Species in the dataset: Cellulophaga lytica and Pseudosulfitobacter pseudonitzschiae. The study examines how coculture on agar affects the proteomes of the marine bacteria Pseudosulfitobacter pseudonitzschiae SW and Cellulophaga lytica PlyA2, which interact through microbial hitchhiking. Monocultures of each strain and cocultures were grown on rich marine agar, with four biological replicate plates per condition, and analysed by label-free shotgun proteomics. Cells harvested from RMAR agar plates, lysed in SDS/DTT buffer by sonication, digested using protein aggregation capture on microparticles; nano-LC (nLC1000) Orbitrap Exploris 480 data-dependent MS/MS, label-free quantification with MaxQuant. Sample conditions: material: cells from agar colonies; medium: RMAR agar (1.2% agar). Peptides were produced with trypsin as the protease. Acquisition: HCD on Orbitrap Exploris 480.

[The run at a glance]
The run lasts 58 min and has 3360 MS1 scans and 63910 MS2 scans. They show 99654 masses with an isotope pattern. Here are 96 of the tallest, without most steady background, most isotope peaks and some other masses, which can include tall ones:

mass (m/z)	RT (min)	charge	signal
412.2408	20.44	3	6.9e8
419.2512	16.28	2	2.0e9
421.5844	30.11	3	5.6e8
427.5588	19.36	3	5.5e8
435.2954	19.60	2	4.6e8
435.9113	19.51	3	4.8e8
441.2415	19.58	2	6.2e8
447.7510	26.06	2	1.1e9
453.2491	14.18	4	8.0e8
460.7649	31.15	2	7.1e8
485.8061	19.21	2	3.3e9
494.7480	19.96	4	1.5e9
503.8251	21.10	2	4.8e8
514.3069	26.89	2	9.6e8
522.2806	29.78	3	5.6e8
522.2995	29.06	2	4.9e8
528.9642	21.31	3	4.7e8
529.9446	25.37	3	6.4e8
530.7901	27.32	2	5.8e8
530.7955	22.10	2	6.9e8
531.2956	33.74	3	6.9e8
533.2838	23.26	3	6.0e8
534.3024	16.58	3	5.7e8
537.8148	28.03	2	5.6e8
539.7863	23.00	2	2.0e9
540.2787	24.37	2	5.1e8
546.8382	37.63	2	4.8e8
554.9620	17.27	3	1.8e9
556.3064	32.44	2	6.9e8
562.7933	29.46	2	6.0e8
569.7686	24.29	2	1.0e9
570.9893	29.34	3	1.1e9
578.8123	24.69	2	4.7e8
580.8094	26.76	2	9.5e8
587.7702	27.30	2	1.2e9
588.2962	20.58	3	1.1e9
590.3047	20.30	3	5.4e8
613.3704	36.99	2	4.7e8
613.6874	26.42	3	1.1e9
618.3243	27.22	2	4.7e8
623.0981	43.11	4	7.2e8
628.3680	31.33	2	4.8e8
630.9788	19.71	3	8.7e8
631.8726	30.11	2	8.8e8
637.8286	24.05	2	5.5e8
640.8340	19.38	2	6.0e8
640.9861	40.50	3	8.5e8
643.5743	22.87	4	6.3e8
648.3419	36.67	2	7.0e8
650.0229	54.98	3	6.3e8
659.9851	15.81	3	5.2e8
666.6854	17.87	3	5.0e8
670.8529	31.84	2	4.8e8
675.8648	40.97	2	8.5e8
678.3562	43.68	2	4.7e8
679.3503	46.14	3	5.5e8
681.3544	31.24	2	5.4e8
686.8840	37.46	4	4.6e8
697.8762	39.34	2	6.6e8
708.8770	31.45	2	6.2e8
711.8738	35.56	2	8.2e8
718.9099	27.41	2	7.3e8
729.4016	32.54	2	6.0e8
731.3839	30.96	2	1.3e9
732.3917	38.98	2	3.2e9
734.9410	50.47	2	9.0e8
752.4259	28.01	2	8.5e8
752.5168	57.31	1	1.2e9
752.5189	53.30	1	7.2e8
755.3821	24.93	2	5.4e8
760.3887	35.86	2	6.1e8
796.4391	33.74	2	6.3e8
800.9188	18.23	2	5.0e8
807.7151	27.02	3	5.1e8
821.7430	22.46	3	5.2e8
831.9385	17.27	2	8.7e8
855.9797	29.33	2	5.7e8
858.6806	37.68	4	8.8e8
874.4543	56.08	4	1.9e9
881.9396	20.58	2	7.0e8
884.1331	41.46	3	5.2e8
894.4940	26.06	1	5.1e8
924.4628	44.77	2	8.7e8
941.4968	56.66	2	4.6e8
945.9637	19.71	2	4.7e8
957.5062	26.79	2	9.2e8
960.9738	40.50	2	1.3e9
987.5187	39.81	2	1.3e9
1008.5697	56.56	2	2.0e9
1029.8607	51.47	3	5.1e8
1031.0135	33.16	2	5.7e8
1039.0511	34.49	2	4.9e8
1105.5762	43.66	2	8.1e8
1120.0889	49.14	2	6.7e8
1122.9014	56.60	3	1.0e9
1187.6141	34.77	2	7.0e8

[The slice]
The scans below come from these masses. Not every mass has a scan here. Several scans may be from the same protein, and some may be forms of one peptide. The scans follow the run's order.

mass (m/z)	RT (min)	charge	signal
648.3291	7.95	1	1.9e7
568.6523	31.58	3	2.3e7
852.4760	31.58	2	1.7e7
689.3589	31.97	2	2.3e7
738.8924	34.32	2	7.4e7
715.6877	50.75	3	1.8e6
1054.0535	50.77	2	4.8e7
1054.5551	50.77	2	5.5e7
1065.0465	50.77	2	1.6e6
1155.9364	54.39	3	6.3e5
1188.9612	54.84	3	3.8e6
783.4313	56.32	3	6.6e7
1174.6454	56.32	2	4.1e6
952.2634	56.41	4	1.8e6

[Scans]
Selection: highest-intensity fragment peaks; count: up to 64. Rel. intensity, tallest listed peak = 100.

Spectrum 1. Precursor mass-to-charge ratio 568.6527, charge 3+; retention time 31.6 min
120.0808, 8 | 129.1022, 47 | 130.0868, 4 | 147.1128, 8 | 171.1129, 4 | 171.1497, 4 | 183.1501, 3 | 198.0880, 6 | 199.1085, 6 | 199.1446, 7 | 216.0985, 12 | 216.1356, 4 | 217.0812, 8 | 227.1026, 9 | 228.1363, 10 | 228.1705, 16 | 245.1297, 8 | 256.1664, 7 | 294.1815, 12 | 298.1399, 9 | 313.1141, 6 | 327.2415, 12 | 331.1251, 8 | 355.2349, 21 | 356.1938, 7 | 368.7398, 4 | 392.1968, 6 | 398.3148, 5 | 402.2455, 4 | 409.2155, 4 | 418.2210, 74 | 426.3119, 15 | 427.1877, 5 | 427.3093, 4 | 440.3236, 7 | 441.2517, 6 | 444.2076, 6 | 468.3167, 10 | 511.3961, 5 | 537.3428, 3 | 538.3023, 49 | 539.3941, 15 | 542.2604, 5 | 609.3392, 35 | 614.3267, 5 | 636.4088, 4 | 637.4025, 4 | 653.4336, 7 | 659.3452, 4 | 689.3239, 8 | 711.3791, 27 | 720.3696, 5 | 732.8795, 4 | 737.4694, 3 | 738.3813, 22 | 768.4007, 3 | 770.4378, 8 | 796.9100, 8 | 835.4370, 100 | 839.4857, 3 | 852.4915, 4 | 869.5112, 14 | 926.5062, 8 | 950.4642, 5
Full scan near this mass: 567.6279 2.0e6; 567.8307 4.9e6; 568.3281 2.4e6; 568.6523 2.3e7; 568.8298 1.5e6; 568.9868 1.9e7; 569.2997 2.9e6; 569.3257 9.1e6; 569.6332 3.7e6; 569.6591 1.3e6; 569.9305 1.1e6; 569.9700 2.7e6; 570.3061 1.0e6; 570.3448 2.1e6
Proposed peptide: VKVVINTDPEAPFFK, 99%
Source protein: Electron transfer flavoprotein alpha subunit (Celly_1954, F0RD75)
Matched peaks:
imm. F	120.08
y1-H2O	129.10
y1-NH3	130.09
y1	147.11
internal VV-CO	171.15
internal NT-H2O	198.09
internal PE-CO	199.11
internal VV	199.14
internal NT	216.10
internal TD	217.08
internal PE	227.10
internal IN	228.14
b2	228.17
internal PF	245.13
y2	294.18
internal PEA	298.14
internal NTD-H2O	313.11
b3	327.24
internal NTD	331.13
b7-H2O²⁺	368.74
internal PFF	392.20
a4	398.31
y7-H2O²⁺	409.22
y7²⁺	418.22
b4	426.31
internal KVVI	440.32
y3	441.25
internal INTD	444.21
a5	511.40
y4	538.30
b5	539.39
internal PEAPF	542.26
y5	609.34
b6-NH3	636.41
b6	653.43
y6-H2O	720.37
y6	738.38
y7	835.44
b8-NH3	852.49
b8	869.51
y8	950.46
Likely also present: LGAFDYISKPPDLNR, 3+, precursor 569.30. Ions: b2 171.11, y3 402.25, y5 614.33, y6 711.38, y8 926.51

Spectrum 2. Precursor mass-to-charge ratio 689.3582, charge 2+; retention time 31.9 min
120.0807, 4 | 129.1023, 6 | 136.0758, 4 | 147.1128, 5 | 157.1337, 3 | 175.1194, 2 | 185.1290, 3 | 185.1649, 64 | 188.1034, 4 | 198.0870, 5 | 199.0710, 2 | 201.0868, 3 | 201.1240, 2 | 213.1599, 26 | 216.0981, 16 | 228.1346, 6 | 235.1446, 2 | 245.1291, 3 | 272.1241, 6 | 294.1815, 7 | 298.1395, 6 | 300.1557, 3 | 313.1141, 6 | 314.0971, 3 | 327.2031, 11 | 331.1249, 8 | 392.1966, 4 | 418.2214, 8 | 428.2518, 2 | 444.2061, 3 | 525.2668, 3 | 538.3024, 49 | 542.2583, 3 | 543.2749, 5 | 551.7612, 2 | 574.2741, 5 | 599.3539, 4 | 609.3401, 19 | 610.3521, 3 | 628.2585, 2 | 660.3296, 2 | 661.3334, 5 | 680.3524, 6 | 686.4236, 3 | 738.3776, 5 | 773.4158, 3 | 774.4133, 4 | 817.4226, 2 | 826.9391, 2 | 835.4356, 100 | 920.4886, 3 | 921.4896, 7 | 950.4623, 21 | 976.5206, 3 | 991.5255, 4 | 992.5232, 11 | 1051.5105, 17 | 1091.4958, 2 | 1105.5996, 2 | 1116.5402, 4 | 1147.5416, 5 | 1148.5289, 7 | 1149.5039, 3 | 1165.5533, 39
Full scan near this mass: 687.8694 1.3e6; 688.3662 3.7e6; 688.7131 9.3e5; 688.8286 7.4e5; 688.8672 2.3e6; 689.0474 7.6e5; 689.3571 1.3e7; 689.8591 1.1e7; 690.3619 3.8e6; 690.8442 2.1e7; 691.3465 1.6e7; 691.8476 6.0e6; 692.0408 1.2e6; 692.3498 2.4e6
Compared with scan 1, the neutral mass is about 326.23 Da lighter. Shared peaks include scan 1's y1, y2, y4, y5, y6, y7, y7²⁺ and y8. Shifted by that mass: that scan's b5 to 213.16 (b2 here), b6 to 327.20 (b3 here), b8 to 543.27 (b5 here).
Proposed peptide: VINTDPEAPFFK, 99%
Source protein: Electron transfer flavoprotein alpha subunit (Celly_1954, F0RD75)
Matched peaks:
imm. F	120.08
y1-H2O	129.10
y1	147.11
a2	185.16
internal NT-CO	188.10
internal NT-H2O	198.09
internal EA	201.09
b2	213.16
internal NT	216.10
internal IN	228.13
internal PF	245.13
y2	294.18
internal PEA	298.14
internal NTD-H2O	313.11
b3	327.20
internal NTD	331.12
internal PFF	392.20
y7²⁺	418.22
b4	428.25
internal INTD	444.21
b5-H2O	525.27
y4	538.30
internal PEAPF	542.26
b5	543.27
y10-H2O²⁺	574.27
y5	609.34
p-H2O²⁺	680.35
y6	738.38
y7-H2O	817.42
y7	835.44
y8	950.46
y9	1051.51
y10-H2O	1147.54
y10-NH3	1148.53
y10	1165.55

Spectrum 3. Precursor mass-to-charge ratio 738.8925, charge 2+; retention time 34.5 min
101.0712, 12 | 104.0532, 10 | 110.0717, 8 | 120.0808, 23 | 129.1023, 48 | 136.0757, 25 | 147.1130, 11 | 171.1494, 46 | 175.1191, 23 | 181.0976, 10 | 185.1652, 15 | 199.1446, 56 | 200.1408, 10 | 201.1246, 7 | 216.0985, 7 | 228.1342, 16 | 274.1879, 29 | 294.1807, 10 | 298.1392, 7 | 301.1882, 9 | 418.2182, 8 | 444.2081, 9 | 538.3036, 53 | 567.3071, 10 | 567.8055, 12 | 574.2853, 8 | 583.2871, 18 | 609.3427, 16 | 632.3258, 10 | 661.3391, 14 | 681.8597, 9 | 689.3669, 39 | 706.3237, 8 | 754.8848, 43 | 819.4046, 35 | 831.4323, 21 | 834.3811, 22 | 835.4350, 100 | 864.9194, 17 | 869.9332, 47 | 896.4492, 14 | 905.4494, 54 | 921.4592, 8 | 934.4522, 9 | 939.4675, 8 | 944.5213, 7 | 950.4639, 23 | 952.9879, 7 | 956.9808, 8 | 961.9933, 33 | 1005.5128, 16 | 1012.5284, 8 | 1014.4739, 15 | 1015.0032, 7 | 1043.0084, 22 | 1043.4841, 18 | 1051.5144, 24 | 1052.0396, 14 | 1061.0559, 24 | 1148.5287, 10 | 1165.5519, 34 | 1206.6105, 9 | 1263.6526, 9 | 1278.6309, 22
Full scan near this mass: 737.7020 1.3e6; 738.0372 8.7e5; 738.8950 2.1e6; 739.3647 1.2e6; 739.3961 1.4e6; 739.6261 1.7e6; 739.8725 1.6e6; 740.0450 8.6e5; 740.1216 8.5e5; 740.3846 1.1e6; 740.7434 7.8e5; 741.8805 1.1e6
Against scan 2, the neutral mass is about 99.07 Da heavier. The peaks in common include that scan's y2, y4, y5, y7, y7²⁺, y8, y9 and y10.
Proposed peptide: VVINTDPEAPFFK, 99%
Source protein: Electron transfer flavoprotein alpha subunit (Celly_1954, F0RD75)
Matched peaks:
imm. F	120.08
y1-H2O	129.10
y1	147.11
a2	171.15
b2	199.14
internal IN-CO	200.14
internal NT	216.10
internal IN	228.13
y2	294.18
internal PEA	298.14
y7²⁺	418.22
internal INTD	444.21
y4	538.30
y10-H2O²⁺	574.29
y10²⁺	583.29
y5	609.34
y12²⁺	689.37
y7	835.44
b9-H2O	921.46
b9	939.47
y8	950.46
y9	1051.51
y10-NH3	1148.53
y10	1165.55
y11	1278.63
Likely also present: GRVPANQSEAFDLGLSSWGPK, 3+, precursor 739.38. Ions: y3 301.19, y8 831.43, y9 944.52, y11 1206.61

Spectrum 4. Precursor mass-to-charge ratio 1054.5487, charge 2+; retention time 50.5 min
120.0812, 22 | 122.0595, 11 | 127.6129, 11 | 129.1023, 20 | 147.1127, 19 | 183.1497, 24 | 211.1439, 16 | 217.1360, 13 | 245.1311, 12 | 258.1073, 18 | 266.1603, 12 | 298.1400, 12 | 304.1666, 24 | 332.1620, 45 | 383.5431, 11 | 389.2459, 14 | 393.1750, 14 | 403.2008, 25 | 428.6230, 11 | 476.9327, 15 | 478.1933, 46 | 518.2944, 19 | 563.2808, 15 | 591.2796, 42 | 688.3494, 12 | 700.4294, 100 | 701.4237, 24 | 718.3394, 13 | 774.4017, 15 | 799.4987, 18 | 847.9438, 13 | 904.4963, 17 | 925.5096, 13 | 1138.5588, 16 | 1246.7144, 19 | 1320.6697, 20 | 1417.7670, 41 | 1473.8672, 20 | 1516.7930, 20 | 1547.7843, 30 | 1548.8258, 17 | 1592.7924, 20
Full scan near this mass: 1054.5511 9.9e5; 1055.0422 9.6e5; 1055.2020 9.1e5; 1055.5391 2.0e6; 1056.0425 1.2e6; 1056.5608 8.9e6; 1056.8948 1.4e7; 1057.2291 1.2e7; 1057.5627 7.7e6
Proposed peptide: AADYGIVGDAFEVVPTLIEK at M+1, 90%
Source protein: Electron transfer flavoprotein alpha subunit (Celly_1954, F0RD75)
Matched peaks:
imm. F	120.08
y1-H2O	129.10
y1	147.11
b3	258.11
y3	389.25
b5	478.19
b6	591.28
y6	700.43
y7	799.50
y17²⁺	925.51
y13	1417.77

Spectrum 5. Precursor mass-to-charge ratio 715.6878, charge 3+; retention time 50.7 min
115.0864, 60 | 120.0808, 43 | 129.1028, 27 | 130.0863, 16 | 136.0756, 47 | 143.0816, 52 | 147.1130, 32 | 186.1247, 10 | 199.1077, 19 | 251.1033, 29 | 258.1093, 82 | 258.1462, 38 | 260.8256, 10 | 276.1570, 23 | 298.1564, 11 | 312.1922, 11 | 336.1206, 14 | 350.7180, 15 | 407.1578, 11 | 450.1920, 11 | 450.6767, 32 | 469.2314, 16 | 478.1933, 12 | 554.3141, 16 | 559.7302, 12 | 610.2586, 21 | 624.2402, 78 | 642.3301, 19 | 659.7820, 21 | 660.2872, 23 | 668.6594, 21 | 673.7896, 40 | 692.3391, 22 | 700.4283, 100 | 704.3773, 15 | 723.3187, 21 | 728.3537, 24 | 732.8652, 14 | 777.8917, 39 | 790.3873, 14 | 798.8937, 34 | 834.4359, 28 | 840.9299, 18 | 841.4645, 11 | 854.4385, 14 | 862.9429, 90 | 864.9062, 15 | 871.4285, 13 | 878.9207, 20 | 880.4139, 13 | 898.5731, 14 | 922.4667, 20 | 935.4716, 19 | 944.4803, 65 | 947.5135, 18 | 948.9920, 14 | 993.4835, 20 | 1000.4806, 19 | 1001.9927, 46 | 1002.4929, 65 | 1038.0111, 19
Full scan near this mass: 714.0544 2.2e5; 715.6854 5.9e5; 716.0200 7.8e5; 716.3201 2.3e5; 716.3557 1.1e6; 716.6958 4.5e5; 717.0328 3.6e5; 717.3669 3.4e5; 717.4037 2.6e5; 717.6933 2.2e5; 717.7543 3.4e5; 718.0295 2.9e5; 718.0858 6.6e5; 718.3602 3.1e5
Proposed peptide: AADYGIVGDAFEVVPTLIEK plus a calcium ion in place of two protons (+37.947 Da), site not determined, 90%
Source protein: Electron transfer flavoprotein alpha subunit (Celly_1954, F0RD75)
Matched peaks:
a2	115.09
imm. F	120.08
y1-H2O	129.10
y1-NH3	130.09
imm. Y	136.08
b2	143.08
y1	147.11
internal PT	199.11
b3	258.11
y2-H2O	258.15
y2	276.16
internal PTL	312.19
internal DYG	336.12
y6²⁺	350.72
internal ADYG	407.16
b5	478.19
y6	700.43
y13²⁺	728.35
y14²⁺	777.89
y15²⁺	834.44
y16-NH3²⁺	854.44
y16²⁺	862.94
y8	898.57
y17-H2O²⁺	935.47
y17²⁺	944.48
y18-NH3²⁺	993.48
y18²⁺	1001.99
y18²⁺ 13C	1002.49

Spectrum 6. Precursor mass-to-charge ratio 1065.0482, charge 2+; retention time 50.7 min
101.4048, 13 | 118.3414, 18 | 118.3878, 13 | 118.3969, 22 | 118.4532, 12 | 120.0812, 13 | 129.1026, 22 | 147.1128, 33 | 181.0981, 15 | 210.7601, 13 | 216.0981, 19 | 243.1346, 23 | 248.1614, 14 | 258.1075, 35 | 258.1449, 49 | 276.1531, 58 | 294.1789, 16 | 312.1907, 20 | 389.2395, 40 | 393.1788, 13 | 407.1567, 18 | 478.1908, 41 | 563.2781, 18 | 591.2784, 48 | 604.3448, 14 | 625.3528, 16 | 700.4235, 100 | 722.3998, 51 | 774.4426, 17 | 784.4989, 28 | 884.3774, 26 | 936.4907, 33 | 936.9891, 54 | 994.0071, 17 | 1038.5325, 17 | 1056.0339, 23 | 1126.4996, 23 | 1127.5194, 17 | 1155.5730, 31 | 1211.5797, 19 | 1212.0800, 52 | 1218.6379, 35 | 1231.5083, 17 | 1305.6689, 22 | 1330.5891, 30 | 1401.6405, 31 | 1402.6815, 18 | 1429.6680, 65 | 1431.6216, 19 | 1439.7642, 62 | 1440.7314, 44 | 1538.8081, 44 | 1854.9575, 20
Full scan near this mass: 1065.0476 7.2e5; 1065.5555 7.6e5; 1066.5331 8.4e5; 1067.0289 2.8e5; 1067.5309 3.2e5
Relative to scan 5, this peptide measures about 15.96 Da lighter. Recurring here: scan 5's b3, b5, y1, y2 and y6. Moved by the same mass, divided by the ion's charge: that scan's y17²⁺ to 936.49, y18²⁺ to 994.01.
Proposed peptide: AADYGIVGDAFEVVPTLIEK with a sodium ion in place of a proton (+21.982 Da) (unlocalised), 90%
Source protein: Electron transfer flavoprotein alpha subunit (Celly_1954, F0RD75)
Matched peaks:
imm. F	120.08
y1-H2O	129.10
y1	147.11
internal IE	243.13
b3	258.11
y2-H2O	258.14
y2	276.15
internal PTL-H2O	294.18
internal PTL	312.19
y3	389.24
internal ADYG	407.16
b5	478.19
a6	563.28
b6	591.28
y6	700.42
b9	884.38
y17²⁺	936.49
y17²⁺ 13C	936.99
y18²⁺	994.01
p-H2O²⁺	1056.03
b12	1231.51
b13	1330.59
b14	1429.67
y14	1538.81
y17-NH3	1854.96

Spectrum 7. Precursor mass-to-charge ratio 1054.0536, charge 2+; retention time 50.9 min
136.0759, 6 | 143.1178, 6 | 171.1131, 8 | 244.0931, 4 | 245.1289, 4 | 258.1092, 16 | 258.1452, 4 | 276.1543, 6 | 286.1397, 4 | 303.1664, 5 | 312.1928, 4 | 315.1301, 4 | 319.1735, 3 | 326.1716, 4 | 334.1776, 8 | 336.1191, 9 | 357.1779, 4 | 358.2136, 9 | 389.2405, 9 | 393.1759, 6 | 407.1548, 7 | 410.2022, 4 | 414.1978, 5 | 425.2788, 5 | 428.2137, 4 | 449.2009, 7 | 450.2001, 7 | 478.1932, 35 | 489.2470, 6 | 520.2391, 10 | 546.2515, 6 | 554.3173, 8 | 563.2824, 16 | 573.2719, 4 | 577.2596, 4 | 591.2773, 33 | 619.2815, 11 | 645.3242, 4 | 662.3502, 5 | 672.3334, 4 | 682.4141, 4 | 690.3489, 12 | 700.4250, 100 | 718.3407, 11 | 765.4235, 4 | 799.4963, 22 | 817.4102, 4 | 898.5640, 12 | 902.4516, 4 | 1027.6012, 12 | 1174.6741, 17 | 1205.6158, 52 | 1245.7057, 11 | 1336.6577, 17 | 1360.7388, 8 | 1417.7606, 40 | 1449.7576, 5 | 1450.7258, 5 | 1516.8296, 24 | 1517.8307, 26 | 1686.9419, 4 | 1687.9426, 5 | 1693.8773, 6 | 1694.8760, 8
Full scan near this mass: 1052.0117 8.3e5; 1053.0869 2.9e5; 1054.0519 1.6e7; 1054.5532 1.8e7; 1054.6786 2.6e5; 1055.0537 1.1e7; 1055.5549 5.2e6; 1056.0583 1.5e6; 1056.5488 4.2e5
Compared with scan 6, this peptide measures about 21.99 Da lighter. The peaks in common include scan 6's b3, b5, b6, y2, y3 and y6. Shifted by that mass: that scan's y14 to 1516.83.
Proposed peptide: AADYGIVGDAFEVVPTLIEK, 99%
Source protein: Electron transfer flavoprotein alpha subunit (Celly_1954, F0RD75)
Matched peaks:
imm. Y	136.08
internal GI-CO	143.12
internal GI	171.11
internal GDA	244.09
b3	258.11
y2-H2O	258.15
y2	276.15
internal PTL	312.19
internal YGI	334.18
internal DYG	336.12
y3	389.24
internal ADYG	407.15
internal PTLI	425.28
internal DYGI	449.20
a5	450.20
b5	478.19
internal PTLIE	554.32
a6	563.28
b6-H2O	573.27
b6	591.28
a7	662.35
b7-H2O	672.33
y6-H2O	682.41
b7	690.35
y6	700.43
y7	799.50
y8	898.56
y9	1027.60
y10	1174.67
y11	1245.71
y12	1360.74
y13	1417.76
y14	1516.83
y14 13C	1517.83
y16	1686.94
y16 13C	1687.94

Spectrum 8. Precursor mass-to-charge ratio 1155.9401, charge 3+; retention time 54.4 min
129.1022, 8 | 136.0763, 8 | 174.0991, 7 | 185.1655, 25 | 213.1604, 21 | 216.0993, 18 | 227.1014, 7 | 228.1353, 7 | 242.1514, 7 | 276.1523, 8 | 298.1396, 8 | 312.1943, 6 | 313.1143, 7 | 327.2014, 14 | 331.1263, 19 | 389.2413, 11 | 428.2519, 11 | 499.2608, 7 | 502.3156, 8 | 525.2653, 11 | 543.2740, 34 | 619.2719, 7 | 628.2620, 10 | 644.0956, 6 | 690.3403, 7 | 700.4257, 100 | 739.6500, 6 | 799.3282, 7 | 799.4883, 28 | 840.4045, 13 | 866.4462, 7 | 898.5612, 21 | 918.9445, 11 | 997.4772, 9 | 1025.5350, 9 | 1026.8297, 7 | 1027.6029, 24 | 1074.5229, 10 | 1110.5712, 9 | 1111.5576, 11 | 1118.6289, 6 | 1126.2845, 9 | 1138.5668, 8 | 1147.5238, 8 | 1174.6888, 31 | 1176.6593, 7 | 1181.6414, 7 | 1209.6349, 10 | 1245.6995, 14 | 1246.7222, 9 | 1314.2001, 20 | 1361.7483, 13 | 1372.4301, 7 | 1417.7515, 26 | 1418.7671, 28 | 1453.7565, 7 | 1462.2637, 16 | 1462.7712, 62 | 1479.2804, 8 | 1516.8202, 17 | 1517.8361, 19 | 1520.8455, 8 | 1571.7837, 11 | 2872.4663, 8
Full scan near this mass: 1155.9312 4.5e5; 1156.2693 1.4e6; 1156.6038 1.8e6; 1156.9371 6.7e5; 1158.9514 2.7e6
Compared with scan 7, the neutral mass is about 1358.71 Da heavier. The peaks in common include that scan's y6, y7, y8, y9, y10, y11, y13 and y14.
Proposed peptide: VINTDPEAPFFKAADYGIVGDAFEVVPTLIEK, 99%
Source protein: Electron transfer flavoprotein alpha subunit (Celly_1954, F0RD75)
Matched peaks:
y1-H2O	129.10
imm. Y	136.08
a2	185.17
b2	213.16
internal NT	216.10
internal PE	227.10
internal IN	228.14
y2	276.15
internal PEA	298.14
internal NTD-H2O	313.11
b3	327.20
internal NTD	331.13
y3	389.24
b4	428.25
y4	502.32
b5-H2O	525.27
b5	543.27
y6	700.43
y7	799.49
b8	840.40
y8	898.56
b17²⁺	918.94
y9	1027.60
y10	1174.69
y11	1245.70
y13	1417.75
y13 13C	1418.77
y27-NH3²⁺	1453.76
y27²⁺	1462.26
y14	1516.82
y14 13C	1517.84

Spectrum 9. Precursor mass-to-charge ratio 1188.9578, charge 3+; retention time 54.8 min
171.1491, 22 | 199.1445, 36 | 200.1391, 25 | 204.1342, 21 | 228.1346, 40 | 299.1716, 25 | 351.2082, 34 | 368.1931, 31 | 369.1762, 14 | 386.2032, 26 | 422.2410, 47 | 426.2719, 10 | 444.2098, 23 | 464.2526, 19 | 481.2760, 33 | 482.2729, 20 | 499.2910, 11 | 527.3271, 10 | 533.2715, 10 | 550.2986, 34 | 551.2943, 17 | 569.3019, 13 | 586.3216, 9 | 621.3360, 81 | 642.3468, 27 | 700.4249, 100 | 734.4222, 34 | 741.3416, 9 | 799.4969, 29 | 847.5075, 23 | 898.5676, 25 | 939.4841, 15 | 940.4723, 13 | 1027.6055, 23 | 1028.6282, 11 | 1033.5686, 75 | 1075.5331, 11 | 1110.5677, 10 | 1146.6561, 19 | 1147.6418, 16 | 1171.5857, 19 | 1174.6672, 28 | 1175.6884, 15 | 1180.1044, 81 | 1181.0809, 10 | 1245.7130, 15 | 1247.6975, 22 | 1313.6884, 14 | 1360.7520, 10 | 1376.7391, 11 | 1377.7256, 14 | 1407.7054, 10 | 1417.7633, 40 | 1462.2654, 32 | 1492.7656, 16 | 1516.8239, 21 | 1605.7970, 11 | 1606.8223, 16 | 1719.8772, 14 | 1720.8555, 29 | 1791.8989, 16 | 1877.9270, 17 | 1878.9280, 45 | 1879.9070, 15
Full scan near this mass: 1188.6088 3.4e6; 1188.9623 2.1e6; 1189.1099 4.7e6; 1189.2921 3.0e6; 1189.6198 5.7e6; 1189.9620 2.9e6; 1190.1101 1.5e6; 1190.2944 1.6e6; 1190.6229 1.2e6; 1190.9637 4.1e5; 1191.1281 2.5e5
Relative to scan 8, the neutral mass is about 99.05 Da heavier. Shared peaks include that scan's y7, y8, y9, y10, y11, y13, y14 and y27²⁺.
Proposed peptide: VVINTDPEAPFFKAADYGIVGDAFEVVPTLIEK, 90%
Source protein: Electron transfer flavoprotein alpha subunit (Celly_1954, F0RD75)
Matched peaks:
a2	171.15
b2	199.14
b4	426.27
internal INTD	444.21
b5	527.33
b6	642.35
y6	700.42
y7	799.50
y8	898.57
b9	939.48
y9	1027.61
y10	1174.67
y11	1245.71
y24²⁺	1313.69
y12	1360.75
y13	1417.76
y27²⁺	1462.27
y14	1516.82
b17	1878.93
Likely also present: QVASISANNDETIGELIAQAFGK, 2+, precursor 1188.61. Ions: y2 204.13, b2 228.13, b3 299.17, b4 386.20, y4 422.24, b5 499.29, y5 550.30, b6 586.32, y6 621.34, y7 734.42, y8 847.51, y10 1033.57, y11 1146.66, y12 1247.70, y13 1376.74, y18 1877.93

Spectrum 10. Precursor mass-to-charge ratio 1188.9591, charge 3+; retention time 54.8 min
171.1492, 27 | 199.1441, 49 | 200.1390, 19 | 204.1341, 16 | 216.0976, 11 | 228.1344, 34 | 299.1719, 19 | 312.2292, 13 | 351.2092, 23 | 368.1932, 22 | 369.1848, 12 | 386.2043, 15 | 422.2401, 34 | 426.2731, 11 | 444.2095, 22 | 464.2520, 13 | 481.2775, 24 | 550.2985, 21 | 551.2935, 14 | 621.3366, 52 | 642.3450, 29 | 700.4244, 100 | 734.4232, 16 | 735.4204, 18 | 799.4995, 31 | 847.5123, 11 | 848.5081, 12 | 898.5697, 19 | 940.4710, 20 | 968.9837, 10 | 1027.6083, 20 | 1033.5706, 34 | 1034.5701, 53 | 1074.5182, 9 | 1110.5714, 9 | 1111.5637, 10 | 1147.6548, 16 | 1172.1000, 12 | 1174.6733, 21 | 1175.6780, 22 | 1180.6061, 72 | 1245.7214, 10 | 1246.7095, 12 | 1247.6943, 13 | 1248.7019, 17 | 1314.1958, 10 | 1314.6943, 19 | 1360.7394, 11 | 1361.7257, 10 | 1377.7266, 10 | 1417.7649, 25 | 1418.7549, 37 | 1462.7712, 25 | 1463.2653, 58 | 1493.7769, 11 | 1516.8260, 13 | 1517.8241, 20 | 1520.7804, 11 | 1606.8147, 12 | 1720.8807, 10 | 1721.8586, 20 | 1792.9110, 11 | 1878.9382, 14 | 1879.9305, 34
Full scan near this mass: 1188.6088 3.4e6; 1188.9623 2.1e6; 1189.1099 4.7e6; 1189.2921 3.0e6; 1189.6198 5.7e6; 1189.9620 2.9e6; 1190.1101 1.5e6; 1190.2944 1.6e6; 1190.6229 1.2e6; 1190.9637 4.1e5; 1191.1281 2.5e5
Same precursor as scan 9 and at about the same time. The peaks in common include scan 9's y7, y8, y9, y10, y11, y12, y13 and y14.
Proposed peptide: VVINTDPEAPFFKAADYGIVGDAFEVVPTLIEK, 90%
Source protein: Electron transfer flavoprotein alpha subunit (Celly_1954, F0RD75)
Matched peaks:
a2	171.15
b2	199.14
b3	312.23
b4	426.27
internal INTD	444.21
b6	642.35
y6	700.42
y7	799.50
y8	898.57
y9	1027.61
y10	1174.67
y10 13C	1175.68
y11	1245.72
y12	1360.74
y13	1417.76
y14	1516.83
y14 13C	1517.82
b17	1878.94
Likely also present: QVASISANNDETIGELIAQAFGK, 2+, precursor 1188.61. Ions: y2 204.13, b2 228.13, b3 299.17, b4 386.20, y4 422.24, y5 550.30, y6 621.34, y7 734.42, y8 847.51, y10 1033.57

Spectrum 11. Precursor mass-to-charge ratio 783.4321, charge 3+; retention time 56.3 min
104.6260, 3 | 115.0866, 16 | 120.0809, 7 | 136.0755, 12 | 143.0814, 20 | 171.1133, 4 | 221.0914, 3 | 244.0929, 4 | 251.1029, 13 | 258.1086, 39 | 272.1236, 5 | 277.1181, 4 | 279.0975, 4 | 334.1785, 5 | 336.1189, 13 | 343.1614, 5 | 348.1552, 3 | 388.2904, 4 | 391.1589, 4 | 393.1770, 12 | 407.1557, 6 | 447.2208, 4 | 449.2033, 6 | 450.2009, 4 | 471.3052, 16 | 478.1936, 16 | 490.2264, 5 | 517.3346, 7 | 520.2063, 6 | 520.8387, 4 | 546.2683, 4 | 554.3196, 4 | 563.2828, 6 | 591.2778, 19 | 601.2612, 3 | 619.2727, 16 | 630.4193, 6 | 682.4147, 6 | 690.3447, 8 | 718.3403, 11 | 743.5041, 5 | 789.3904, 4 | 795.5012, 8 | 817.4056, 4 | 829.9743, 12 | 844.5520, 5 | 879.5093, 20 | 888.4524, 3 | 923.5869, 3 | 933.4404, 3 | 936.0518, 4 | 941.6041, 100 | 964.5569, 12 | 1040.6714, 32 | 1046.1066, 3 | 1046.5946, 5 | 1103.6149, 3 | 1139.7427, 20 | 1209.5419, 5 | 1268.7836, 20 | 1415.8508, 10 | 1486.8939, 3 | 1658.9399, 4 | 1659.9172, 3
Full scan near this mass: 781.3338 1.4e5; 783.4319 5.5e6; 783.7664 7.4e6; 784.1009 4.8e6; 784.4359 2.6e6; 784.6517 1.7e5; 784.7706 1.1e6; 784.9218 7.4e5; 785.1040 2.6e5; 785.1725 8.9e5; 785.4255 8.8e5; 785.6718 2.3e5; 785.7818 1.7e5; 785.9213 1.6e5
Against scan 7, this peptide measures about 241.18 Da heavier. Shared peaks include scan 7's b3, b5, b6 and b7. Moved by the same mass: scan 7's y2 to 517.33 (y4 here), y3 to 630.42 (y5 here), y6 to 941.60 (y8 here), y7 to 1040.67 (y9 here), y8 to 1139.74 (y10 here).
Proposed peptide: AADYGIVGDAFEVVPTLIEKLK, 99%
Source protein: Electron transfer flavoprotein alpha subunit (Celly_1954, F0RD75)
Matched peaks:
a2	115.09
imm. F	120.08
imm. Y	136.08
b2	143.08
internal GI	171.11
internal YG	221.09
internal GDA	244.09
internal DY-CO	251.10
b3	258.11
internal VGD	272.12
internal FE	277.12
internal DY	279.10
internal YGI	334.18
internal DYG	336.12
internal VGDA	343.16
internal AFE	348.16
y3	388.29
internal GDAF	391.16
internal ADYG	407.16
internal AFEV	447.22
internal DYGI	449.20
a5	450.20
y8²⁺	471.31
b5	478.19
y4	517.33
y9²⁺	520.84
internal PTLIE	554.32
a6	563.28
b6	591.28
y5	630.42
internal PTLIEK	682.41
b7	690.34
y6	743.50
y15²⁺	829.97
y7	844.55
y16²⁺	879.51
y8-H2O	923.59
b10	933.44
y17²⁺	936.05
y8	941.60
y18²⁺	964.56
y9	1040.67
y20²⁺	1103.61
y10	1139.74
b12	1209.54
y11	1268.78
y12	1415.85
y13	1486.89
y15	1658.94

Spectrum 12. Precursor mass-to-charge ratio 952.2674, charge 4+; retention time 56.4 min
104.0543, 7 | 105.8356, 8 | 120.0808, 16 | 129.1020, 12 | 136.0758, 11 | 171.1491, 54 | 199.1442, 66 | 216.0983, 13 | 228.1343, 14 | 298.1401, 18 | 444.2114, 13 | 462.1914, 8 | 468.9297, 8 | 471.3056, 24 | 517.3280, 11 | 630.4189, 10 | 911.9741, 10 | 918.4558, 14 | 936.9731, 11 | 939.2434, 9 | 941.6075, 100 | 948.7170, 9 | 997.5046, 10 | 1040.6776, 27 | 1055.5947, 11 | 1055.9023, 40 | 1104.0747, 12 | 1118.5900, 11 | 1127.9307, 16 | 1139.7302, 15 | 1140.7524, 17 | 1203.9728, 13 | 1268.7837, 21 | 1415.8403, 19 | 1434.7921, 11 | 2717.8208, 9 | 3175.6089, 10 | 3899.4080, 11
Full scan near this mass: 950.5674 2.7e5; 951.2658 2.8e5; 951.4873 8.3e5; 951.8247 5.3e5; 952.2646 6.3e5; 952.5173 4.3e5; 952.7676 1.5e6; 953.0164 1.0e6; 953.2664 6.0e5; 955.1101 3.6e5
Against scan 10, this peptide measures about 241.19 Da heavier. Recurring here: that scan's b2. Shifted by that mass: that scan's y6 to 941.61 (y8 here), y7 to 1040.68 (y9 here), y8 to 1139.73 (y10 here), y9 to 1268.78 (y11 here), y10 to 1415.84 (y12 here).
Proposed peptide: VVINTDPEAPFFKAADYGIVGDAFEVVPTLIEKLK, 60%; none of these, 40%
Source protein: Electron transfer flavoprotein alpha subunit (Celly_1954, F0RD75), if the peptide is right
Matched peaks:
imm. F	120.08
y1-H2O	129.10
imm. Y	136.08
a2	171.15
b2	199.14
internal NT	216.10
internal IN	228.13
internal PEA	298.14
internal INTD	444.21
y8²⁺	471.31
y4	517.33
y5	630.42
y8	941.61
y9	1040.68
y10	1139.73
y11	1268.78
y12	1415.84

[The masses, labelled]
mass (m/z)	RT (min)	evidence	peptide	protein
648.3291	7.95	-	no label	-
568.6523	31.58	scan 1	VKVVINTDPEAPFFK	Electron transfer flavoprotein alpha subunit (F0RD75)
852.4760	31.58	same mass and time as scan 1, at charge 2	VKVVINTDPEAPFFK	Electron transfer flavoprotein alpha subunit (F0RD75)
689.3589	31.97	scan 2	VINTDPEAPFFK	Electron transfer flavoprotein alpha subunit (F0RD75)
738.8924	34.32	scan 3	VVINTDPEAPFFK	Electron transfer flavoprotein alpha subunit (F0RD75)
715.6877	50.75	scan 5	AADYGIVGDAFEVVPTLIEK with a calcium ion in place of two protons (+37.947 Da) (unlocalised)	Electron transfer flavoprotein alpha subunit (F0RD75)
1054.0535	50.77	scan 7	AADYGIVGDAFEVVPTLIEK	Electron transfer flavoprotein alpha subunit (F0RD75)
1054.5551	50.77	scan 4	AADYGIVGDAFEVVPTLIEK at M+1	Electron transfer flavoprotein alpha subunit (F0RD75)
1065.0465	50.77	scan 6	AADYGIVGDAFEVVPTLIEK plus a sodium ion in place of a proton (+21.982 Da), site not determined	Electron transfer flavoprotein alpha subunit (F0RD75)
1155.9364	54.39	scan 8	VINTDPEAPFFKAADYGIVGDAFEVVPTLIEK	Electron transfer flavoprotein alpha subunit (F0RD75)
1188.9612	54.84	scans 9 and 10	VVINTDPEAPFFKAADYGIVGDAFEVVPTLIEK	Electron transfer flavoprotein alpha subunit (F0RD75)
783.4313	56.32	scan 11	AADYGIVGDAFEVVPTLIEKLK	Electron transfer flavoprotein alpha subunit (F0RD75)
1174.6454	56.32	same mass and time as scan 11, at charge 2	AADYGIVGDAFEVVPTLIEKLK	Electron transfer flavoprotein alpha subunit (F0RD75)
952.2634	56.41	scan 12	VVINTDPEAPFFKAADYGIVGDAFEVVPTLIEKLK (uncertain)	Electron transfer flavoprotein alpha subunit (F0RD75), if the peptide is right

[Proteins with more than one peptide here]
- Scans 1, 2, 3, 4, 5, 6, 7, 8, 9, 10 and 11: 7 peptides of Electron transfer flavoprotein alpha subunit (Celly_1954, F0RD75). These scans cover residues 279-315 of its 322 residues. Scan 12 may belong here too.